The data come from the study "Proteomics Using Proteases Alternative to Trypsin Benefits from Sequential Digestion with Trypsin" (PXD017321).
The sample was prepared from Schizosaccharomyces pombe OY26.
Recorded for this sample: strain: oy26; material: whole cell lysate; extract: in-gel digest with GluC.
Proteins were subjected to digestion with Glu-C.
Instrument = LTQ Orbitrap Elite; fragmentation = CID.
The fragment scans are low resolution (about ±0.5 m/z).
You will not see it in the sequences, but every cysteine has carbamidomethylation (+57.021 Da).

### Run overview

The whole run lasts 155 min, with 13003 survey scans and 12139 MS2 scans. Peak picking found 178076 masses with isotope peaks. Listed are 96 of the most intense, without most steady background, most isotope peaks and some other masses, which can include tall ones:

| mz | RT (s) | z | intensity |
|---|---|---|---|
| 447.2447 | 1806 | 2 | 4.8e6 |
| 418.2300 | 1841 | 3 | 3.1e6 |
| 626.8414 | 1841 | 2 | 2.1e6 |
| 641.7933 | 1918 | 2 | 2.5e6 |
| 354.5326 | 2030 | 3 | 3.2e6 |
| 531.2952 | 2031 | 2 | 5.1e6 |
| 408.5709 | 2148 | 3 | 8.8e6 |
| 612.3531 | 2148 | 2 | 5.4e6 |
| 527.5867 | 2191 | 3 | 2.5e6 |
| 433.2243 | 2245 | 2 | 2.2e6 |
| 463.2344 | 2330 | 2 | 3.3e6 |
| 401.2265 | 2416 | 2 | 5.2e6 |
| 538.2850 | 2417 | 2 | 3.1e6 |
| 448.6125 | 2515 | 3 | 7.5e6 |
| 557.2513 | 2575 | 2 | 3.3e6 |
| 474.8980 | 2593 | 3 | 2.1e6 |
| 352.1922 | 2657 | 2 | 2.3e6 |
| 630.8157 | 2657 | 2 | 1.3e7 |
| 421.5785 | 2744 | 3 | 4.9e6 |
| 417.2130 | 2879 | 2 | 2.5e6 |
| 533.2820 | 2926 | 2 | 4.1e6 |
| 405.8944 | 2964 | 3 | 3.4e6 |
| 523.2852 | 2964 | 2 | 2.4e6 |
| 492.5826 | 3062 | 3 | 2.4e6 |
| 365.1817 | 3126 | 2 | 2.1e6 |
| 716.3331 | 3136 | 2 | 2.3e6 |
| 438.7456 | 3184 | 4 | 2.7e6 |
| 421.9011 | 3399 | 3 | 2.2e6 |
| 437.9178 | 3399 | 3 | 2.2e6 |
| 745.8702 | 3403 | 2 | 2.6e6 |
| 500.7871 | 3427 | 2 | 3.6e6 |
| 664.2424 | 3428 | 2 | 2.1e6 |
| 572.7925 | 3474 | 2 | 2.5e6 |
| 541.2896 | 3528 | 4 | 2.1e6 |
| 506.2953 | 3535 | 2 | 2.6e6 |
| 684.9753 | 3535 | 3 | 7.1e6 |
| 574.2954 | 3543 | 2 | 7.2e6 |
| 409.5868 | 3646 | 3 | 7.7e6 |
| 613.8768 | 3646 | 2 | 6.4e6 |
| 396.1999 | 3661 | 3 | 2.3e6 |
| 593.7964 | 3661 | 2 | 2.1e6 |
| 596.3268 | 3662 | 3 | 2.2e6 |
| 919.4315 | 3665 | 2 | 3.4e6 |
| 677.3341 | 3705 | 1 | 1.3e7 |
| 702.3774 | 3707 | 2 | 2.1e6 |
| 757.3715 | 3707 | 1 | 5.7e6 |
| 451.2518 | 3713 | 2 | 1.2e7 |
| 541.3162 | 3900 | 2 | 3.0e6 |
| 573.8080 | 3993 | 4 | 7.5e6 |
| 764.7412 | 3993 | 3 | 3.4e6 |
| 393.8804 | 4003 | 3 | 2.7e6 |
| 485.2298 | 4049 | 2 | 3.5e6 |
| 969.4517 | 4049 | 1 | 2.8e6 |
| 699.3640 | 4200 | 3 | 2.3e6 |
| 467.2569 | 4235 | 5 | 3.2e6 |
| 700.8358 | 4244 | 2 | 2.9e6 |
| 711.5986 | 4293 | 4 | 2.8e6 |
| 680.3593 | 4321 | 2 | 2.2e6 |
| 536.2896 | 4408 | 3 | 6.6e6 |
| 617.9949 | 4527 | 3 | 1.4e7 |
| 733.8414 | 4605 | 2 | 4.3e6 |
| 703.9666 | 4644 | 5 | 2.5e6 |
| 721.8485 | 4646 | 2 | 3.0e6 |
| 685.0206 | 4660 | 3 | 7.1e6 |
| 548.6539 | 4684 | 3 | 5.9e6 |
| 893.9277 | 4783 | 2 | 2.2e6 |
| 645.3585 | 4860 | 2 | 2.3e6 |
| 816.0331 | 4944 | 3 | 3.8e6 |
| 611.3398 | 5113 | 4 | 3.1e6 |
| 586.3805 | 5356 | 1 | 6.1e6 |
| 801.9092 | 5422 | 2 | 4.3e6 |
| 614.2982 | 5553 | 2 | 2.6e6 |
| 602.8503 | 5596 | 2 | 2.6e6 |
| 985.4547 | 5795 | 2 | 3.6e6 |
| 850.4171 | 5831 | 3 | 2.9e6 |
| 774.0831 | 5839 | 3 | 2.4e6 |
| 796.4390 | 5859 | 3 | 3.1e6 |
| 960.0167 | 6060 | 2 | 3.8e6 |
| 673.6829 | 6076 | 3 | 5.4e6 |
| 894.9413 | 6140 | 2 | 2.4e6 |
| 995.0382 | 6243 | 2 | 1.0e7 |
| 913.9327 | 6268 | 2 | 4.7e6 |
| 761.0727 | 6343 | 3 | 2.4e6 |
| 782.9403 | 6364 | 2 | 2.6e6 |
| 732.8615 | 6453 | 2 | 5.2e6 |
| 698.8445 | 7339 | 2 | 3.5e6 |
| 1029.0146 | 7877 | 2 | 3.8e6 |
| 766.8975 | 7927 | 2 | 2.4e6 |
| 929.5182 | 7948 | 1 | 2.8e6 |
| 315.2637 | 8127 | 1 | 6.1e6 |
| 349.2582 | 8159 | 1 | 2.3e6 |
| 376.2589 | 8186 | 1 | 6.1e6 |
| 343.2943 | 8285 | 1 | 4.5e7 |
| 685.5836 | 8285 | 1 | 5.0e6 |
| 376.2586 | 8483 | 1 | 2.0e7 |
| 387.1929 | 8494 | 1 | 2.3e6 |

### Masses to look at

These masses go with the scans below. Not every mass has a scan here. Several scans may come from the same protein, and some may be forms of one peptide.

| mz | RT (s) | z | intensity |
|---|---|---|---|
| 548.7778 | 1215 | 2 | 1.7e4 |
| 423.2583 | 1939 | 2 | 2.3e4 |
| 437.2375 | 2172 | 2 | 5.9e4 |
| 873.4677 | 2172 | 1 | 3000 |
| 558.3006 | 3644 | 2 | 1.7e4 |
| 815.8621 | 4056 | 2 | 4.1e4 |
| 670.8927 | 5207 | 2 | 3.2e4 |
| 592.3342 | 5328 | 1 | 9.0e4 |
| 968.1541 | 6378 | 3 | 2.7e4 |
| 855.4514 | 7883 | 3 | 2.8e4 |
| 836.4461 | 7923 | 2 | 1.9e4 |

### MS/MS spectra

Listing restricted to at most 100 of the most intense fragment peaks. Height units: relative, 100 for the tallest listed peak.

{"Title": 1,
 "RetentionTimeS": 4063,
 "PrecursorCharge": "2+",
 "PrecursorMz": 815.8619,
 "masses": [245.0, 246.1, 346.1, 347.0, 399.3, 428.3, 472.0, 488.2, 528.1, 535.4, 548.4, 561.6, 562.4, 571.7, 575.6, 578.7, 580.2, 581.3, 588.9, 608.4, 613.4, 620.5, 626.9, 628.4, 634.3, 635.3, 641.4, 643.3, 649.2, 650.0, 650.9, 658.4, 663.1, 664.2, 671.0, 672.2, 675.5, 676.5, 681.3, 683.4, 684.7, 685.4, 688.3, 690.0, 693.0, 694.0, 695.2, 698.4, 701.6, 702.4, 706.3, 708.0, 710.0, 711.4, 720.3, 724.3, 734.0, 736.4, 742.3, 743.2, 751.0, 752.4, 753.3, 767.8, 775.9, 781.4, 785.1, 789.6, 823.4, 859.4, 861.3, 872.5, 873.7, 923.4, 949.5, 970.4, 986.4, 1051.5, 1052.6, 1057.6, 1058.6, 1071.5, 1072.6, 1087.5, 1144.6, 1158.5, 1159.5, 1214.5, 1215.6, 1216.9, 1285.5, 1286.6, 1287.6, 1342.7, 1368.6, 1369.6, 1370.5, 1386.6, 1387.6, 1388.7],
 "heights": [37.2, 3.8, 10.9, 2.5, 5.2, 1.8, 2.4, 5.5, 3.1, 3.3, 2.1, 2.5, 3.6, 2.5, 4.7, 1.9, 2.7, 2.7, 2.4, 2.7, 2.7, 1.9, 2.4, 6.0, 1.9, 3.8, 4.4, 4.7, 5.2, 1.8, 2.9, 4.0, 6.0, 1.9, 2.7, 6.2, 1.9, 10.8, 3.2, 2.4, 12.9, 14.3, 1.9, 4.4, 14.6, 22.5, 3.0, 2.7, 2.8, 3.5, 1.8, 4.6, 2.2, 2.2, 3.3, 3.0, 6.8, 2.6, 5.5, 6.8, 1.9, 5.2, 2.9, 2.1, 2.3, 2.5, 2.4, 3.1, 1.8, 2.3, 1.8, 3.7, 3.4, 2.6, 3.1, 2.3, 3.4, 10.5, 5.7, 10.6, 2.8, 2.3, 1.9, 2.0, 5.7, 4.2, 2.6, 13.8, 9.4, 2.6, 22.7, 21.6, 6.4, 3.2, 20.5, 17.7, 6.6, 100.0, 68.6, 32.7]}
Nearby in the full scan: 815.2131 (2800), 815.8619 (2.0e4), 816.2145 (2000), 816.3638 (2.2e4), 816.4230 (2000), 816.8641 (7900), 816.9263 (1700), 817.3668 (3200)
ID: LDSPMHAGNQYATPE
Estimated probability: 99%
Annotation: y2+ (245.0), y3+ (346.1), y5+ (580.2), b6+ (681.3), y13-H2O++ (693.0), b13++ (694.0), a7+ (724.3), b7+ (752.4), b7+ isotope (753.3), b9+ (923.4), b10+ (1051.5), b10+ isotope (1052.6), y10+ (1087.5), b11+ (1214.5), b11+ isotope (1215.6), b12+ (1285.5), b12+ isotope (1286.6), b13-H2O+ (1368.6), b13+ (1386.6), b13+ isotope (1387.6)

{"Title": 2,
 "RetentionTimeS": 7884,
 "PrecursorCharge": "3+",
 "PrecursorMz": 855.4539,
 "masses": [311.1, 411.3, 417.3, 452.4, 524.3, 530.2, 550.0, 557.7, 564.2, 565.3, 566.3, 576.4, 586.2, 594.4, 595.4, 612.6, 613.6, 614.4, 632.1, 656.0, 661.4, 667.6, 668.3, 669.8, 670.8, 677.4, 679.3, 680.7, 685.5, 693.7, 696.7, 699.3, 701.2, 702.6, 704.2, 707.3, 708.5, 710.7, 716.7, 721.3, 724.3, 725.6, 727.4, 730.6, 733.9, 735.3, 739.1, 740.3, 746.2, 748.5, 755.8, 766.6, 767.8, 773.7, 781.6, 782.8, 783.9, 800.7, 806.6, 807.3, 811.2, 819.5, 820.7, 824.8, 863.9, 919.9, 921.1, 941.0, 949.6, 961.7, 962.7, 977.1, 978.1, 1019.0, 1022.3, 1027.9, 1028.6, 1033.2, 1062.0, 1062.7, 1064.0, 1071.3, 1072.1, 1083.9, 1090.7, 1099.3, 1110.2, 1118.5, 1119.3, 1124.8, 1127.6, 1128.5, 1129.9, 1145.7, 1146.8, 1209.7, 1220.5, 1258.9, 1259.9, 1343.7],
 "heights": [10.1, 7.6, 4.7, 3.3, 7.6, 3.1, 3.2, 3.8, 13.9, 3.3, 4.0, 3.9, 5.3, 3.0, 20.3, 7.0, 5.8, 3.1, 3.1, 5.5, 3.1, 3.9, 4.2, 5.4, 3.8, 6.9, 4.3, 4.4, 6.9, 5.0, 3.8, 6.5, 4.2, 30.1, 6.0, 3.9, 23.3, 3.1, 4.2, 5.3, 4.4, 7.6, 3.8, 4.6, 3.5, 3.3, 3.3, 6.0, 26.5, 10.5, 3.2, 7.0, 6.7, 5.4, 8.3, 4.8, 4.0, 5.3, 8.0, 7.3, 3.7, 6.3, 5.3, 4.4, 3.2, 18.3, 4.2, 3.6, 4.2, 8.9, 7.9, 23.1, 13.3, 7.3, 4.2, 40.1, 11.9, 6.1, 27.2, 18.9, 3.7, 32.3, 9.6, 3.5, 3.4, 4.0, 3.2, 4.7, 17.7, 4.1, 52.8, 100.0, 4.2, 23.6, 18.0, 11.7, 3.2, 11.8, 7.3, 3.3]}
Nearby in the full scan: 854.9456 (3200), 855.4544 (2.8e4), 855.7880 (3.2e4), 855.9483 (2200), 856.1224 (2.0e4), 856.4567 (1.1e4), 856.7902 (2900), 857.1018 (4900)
ID: KLDDIVDSVLATGIQRLDTSLYE
Estimated probability: 75%
Runners-up: none of these 25%
Annotation: y2+ (311.1), y6+ (727.4), y13++ (733.9), y14-H2O++ or b7-H2O+ (781.6), b22+++ (806.6), b17++ (919.9), y17++ (941.0), b18++ (977.1), b19++ (1027.9), b20-H2O++ (1062.0), b20++ (1071.3), b21++ (1127.6)

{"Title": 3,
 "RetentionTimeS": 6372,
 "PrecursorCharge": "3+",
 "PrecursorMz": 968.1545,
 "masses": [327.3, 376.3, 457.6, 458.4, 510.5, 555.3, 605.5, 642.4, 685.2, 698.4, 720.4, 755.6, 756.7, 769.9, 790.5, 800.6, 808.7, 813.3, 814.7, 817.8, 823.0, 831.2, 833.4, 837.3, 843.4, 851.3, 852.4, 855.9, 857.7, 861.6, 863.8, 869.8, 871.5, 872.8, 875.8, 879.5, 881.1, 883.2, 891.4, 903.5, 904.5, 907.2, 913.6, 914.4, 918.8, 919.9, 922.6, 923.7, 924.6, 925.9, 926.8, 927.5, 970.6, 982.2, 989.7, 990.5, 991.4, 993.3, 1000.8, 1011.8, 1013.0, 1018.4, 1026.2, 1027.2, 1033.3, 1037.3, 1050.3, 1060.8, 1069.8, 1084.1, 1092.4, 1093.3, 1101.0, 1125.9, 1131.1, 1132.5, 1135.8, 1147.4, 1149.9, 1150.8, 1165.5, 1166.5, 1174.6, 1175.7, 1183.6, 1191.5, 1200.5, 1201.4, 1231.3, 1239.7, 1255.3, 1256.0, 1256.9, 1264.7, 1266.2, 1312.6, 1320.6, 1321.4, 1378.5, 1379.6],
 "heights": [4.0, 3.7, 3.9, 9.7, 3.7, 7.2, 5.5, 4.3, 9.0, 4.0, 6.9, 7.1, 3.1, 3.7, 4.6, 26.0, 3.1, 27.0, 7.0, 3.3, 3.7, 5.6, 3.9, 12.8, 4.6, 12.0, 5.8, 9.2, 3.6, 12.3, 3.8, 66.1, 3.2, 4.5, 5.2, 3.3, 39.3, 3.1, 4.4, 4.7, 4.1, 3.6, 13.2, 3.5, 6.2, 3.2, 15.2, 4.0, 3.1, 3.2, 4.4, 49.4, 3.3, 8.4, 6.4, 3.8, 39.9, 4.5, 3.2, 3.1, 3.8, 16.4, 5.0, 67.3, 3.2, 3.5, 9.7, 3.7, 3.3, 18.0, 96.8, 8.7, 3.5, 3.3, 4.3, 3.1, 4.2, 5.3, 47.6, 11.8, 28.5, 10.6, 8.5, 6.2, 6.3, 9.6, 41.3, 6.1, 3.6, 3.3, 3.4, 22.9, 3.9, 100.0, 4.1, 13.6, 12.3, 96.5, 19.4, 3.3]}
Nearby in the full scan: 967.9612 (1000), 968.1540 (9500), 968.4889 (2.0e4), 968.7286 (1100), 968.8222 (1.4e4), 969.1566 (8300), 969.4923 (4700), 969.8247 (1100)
ID: SLLQLSKLQLDRNDIDQAMDTQIDE
Estimated probability: 99%
Annotation: y3+ (376.3), b5+ (555.3), b6+ (642.4), b18+++ (685.2), y6+ (720.4), b13++ (755.6), b21+++ (800.6), b14++ (813.3), y7+ (851.3), y7+ isotope (852.4), b15++ (869.8), b23+++ or y15-H2O++ (881.1), y8+ (922.6), y8+ isotope (923.7), b17-H2O++ (982.2), b17++ (991.4), b9+ (1011.8), y9+ (1050.3), b19++ (1092.4), y19++ (1131.1), b20++ (1149.9), y10+ (1165.5), y10+ isotope (1166.5), y20++ (1174.6), b21-H2O++ or b21-NH3++ (1191.5), b21++ (1200.5), y21++ (1231.3), b11+ (1239.7), b23++ (1320.6), b24++ (1378.5)

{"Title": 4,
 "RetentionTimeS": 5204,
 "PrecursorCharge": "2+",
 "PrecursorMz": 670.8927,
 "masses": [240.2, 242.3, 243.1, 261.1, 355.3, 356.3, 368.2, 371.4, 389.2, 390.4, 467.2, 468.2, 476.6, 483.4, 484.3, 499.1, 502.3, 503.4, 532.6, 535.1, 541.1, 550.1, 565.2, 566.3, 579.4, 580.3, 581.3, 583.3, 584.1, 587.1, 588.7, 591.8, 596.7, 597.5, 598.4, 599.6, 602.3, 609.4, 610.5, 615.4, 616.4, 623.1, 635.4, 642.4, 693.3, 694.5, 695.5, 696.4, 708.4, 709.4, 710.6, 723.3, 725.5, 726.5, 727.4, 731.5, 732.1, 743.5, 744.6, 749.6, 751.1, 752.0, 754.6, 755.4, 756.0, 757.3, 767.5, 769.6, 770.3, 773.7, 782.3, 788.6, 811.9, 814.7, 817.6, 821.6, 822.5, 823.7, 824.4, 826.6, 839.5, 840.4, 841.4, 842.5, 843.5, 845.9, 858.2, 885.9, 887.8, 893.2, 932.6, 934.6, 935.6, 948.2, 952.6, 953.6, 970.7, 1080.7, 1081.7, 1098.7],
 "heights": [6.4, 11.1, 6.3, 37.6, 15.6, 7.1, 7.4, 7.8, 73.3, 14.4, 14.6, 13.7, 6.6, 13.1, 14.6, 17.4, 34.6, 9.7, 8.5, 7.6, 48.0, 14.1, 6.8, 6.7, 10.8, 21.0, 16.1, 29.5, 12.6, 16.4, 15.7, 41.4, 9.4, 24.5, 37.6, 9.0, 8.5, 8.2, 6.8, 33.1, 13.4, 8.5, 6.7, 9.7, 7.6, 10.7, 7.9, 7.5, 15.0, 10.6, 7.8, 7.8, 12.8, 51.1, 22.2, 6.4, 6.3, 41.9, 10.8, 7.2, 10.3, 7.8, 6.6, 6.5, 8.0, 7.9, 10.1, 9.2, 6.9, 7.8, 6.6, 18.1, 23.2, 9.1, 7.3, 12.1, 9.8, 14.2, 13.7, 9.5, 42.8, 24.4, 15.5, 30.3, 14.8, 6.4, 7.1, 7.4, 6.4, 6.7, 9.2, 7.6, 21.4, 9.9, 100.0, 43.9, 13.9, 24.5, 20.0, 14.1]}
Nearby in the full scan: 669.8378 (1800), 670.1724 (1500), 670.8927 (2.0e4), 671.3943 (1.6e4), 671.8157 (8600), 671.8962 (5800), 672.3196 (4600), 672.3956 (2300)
ID: IEQQVQILKLE
Estimated probability: 99%
Annotation: y2+ (261.1), y3+ (389.2), y4-H2O+ (484.3), b4+ (499.1), y4+ (502.3), y4+ isotope (503.4), b9++ or y9-H2O++ (541.1), b5-H2O+ (580.3), b5+ (598.4), y5+ (615.4), y5+ isotope (616.4), b6-H2O+ (708.4), y6-H2O+ (725.5), b6+ or y6-NH3+ (726.5), y6+ (743.5), y6+ isotope (744.6), b7+ (839.5), b7+ isotope (840.4), y7+ (842.5), y7+ isotope (843.5), b8-H2O+ (934.6), b8+ (952.6), b8+ isotope (953.6), y8+ (970.7), b9+ (1080.7), b9+ isotope (1081.7), y9+ (1098.7)

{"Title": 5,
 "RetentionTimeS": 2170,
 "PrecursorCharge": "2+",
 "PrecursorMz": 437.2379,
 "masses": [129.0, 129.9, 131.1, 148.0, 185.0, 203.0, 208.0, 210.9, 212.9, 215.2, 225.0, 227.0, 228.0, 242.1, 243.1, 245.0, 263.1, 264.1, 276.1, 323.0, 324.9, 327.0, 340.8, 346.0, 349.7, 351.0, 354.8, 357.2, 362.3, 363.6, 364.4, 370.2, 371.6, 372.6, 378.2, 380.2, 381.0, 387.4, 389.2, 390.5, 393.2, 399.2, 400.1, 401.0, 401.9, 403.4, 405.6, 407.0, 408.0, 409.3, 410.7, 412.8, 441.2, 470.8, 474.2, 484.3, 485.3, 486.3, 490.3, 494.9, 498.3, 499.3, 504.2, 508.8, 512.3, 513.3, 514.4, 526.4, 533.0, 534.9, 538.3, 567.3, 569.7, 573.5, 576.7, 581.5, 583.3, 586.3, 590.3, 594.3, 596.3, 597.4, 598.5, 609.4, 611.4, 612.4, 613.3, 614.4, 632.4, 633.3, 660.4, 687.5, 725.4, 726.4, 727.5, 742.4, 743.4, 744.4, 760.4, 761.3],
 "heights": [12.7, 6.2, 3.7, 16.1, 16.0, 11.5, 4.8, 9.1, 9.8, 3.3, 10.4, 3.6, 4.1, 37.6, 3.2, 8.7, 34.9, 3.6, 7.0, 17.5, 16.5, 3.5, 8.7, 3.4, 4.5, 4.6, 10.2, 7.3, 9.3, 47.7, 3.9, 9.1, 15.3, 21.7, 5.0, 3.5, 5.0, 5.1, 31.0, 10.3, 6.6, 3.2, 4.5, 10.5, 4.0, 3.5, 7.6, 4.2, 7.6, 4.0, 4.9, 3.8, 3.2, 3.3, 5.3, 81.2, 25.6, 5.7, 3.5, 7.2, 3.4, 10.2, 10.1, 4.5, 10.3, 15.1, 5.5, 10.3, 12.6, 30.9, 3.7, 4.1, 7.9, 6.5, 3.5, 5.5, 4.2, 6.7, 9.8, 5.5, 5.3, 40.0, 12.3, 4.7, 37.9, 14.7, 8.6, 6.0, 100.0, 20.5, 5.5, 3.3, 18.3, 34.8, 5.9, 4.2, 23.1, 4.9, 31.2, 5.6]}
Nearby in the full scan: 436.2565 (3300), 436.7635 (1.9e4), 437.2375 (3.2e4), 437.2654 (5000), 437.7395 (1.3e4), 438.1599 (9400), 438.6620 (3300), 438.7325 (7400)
ID: IQKAAVDE
Estimated probability: 99%
Annotation: y1+ (148.0), b2-NH3+ (225.0), b2+ (242.1), y2-H2O+ (245.0), y2+ (263.1), y3+ (362.3), b3+ (370.2), b4+ (441.2), y5+ (504.2), b5+ (512.3), b6-NH3+ (594.3), b6+ (611.4), b6+ isotope (612.4), y6+ (632.4), y6+ isotope (633.3), b7+ (726.4), b7+ isotope (727.5), y7-H2O+ (742.4), y7-NH3+ (743.4), y7-NH3+ isotope (744.4), y7+ (760.4), y7+ isotope (761.3)

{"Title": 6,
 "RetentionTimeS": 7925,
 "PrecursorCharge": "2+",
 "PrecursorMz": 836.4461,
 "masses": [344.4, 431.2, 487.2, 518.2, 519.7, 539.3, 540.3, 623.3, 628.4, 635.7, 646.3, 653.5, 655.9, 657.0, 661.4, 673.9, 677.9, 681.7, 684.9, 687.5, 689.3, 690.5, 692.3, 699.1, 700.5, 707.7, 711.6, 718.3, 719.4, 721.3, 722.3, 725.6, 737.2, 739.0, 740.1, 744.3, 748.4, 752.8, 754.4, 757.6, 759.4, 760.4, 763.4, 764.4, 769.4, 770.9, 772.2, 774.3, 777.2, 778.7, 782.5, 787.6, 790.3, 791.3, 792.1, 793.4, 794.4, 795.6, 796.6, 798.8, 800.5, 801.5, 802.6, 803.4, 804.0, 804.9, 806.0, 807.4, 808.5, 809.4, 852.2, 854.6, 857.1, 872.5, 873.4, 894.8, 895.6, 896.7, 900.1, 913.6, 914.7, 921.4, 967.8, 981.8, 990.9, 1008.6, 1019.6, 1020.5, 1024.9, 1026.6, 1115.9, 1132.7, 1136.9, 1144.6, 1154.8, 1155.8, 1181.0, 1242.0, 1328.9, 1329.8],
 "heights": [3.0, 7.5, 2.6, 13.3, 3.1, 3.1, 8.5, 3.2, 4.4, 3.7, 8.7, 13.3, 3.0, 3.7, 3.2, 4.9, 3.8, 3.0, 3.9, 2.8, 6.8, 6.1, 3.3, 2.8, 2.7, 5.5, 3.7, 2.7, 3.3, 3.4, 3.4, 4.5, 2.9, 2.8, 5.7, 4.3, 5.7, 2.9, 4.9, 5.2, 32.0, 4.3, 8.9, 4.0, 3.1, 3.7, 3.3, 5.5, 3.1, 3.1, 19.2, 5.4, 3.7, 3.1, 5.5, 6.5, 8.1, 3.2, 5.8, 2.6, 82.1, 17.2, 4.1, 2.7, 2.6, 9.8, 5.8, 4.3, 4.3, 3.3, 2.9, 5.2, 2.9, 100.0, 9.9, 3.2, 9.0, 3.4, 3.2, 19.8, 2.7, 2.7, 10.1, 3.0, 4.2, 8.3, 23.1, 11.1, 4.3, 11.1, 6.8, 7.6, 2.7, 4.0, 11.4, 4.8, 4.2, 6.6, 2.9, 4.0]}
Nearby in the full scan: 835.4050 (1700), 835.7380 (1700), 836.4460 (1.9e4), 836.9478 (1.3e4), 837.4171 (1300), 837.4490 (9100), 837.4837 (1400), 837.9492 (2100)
ID: TIEPVLFLLQSPDAE
Estimated probability: 99%
Annotation: y4+ (431.2), y5+ (518.2), b5+ (540.3), y6+ (646.3), b6+ (653.5), y7+ (759.4), y7+ isotope (760.4), b7-H2O+ (782.5), b7+ (800.5), b7+ isotope (801.5), y8+ (872.5), y8+ isotope (873.4), b8-H2O+ (895.6), b8-H2O+ isotope (896.7), b8+ (913.6), b8+ isotope (914.7), b9-H2O+ (1008.6), y9+ (1019.6), y9+ isotope (1020.5), b9+ (1026.6), b10+ (1154.8), b10+ isotope (1155.8)

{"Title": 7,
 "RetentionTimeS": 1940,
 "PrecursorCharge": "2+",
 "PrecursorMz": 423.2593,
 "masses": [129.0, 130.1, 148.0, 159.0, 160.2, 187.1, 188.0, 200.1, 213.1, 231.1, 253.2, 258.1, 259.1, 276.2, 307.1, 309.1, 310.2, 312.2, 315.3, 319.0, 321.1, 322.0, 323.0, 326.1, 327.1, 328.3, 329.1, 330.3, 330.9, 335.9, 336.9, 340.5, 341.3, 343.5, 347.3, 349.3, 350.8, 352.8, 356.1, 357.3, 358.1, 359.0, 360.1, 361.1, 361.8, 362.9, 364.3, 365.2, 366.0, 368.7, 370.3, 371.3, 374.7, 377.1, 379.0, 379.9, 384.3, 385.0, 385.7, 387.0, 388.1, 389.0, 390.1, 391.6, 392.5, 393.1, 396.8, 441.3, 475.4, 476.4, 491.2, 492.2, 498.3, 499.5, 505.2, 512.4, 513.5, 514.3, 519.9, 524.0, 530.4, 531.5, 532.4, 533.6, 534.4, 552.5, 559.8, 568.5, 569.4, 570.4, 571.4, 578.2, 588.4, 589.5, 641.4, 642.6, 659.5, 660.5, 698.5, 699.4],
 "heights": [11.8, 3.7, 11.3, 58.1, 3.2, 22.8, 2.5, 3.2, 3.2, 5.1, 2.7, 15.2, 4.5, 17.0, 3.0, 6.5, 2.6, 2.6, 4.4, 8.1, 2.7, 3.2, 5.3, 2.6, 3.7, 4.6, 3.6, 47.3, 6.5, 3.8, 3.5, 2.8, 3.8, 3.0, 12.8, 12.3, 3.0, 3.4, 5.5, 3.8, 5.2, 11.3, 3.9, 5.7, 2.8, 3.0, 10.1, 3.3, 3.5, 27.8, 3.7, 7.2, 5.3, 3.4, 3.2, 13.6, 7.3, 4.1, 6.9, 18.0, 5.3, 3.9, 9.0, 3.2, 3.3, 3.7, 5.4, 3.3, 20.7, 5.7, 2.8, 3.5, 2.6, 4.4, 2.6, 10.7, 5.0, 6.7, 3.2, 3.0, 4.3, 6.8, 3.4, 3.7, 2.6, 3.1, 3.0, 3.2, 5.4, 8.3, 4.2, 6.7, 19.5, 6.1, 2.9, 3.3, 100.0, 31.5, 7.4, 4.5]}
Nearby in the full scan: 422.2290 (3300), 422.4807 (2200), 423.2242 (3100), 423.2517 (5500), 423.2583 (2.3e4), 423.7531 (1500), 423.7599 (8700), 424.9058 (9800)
ID: SVALKAKE
Estimated probability: 98%
Annotation: y1+ (148.0), a2+ (159.0), b2+ (187.1), b3+ (258.1), y2+ (276.2), y6++ (330.3), y3+ (347.3), b4+ (371.3), y7++ (379.9), y4+ (475.4), y4+ isotope (476.4), b6+ (570.4), y5+ (588.4), y5+ isotope (589.5), y6-H2O+ (641.4), y6+ (659.5), y6+ isotope (660.5), b7+ (698.5)

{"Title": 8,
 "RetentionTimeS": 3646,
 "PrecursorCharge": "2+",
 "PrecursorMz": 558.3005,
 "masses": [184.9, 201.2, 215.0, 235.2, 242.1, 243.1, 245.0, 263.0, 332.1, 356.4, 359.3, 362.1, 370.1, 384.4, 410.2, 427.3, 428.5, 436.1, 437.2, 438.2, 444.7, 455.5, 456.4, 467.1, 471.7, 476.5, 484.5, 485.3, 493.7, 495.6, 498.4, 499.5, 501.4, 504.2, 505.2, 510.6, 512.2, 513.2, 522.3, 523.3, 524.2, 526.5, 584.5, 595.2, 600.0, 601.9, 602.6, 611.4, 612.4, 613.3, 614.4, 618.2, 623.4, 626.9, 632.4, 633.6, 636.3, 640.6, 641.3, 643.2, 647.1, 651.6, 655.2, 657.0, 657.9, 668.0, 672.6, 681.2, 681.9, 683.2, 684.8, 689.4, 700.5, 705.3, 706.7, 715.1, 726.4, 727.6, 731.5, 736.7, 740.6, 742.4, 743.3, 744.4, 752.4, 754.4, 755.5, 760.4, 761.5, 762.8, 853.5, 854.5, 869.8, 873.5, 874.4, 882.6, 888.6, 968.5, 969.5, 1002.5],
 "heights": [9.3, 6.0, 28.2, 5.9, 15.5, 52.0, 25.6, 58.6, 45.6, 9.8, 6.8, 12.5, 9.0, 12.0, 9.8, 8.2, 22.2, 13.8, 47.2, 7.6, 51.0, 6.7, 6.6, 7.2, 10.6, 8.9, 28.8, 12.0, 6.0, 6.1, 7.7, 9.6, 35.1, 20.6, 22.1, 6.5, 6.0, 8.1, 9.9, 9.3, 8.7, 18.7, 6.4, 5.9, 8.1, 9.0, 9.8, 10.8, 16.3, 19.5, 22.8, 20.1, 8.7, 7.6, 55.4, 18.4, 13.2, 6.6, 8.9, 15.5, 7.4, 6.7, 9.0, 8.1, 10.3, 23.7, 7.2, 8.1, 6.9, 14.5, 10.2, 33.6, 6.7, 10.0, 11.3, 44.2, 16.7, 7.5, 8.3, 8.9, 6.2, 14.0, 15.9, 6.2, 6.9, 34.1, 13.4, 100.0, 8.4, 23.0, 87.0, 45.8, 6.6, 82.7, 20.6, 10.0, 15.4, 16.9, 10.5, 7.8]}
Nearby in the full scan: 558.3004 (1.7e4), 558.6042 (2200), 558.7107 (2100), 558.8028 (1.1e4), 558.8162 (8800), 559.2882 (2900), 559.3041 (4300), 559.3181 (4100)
Relative to scan 5, the neutral mass is about 242.13 Da heavier. Recurring here: scan 5's y2+, y3+, y5+, y6+ and y7+. Moved by the same mass: scan 5's b3+ to 612.4 (b5+ here), b5+ to 754.4 (b7+ here), b6+ to 853.5 (b8+ here), b7+ to 968.5 (b9+ here).
ID: LEIQKAAVDE
Estimated probability: 99%
Annotation: b2+ (243.1), y2+ (263.0), b3+ (356.4), y3+ (362.1), y8++ (437.2), y5+ (504.2), b5+ (612.4), y6+ (632.4), y7-NH3+ (743.3), y7-NH3+ isotope (744.4), b7+ (754.4), b7+ isotope (755.5), y7+ (760.4), y7+ isotope (761.5), b8+ (853.5), b8+ isotope (854.5), y8+ (873.5), y8+ isotope (874.4), b9+ (968.5), b9+ isotope (969.5), y9+ (1002.5)

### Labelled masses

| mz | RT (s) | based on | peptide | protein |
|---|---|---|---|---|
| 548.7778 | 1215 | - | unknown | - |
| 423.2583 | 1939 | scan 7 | SVALKAKE | end4 |
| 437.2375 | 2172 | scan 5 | IQKAAVDE | end4 |
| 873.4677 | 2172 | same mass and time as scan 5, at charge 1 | IQKAAVDE | end4 |
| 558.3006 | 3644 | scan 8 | LEIQKAAVDE | end4 |
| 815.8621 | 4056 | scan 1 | LDSPMHAGNQYATPE | end4 |
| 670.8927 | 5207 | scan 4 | IEQQVQILKLE | end4 |
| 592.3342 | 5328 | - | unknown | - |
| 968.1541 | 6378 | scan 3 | SLLQLSKLQLDRNDIDQAMDTQIDE | end4 |
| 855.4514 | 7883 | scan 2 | KLDDIVDSVLATGIQRLDTSLYE (uncertain) | end4, if the peptide is right |
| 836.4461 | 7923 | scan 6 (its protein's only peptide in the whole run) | TIEPVLFLLQSPDAE | vac8 (rests on one peptide) |

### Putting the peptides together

- Scans 1, 3, 4, 5, 7 and 8: 6 peptides of Endocytosis protein end4 (end4, Q9P6L5). These scans cover residues 643-677, 708-722, 1043-1050 and 1069-1079 of its 1102 residues. Scan 2 may belong here too.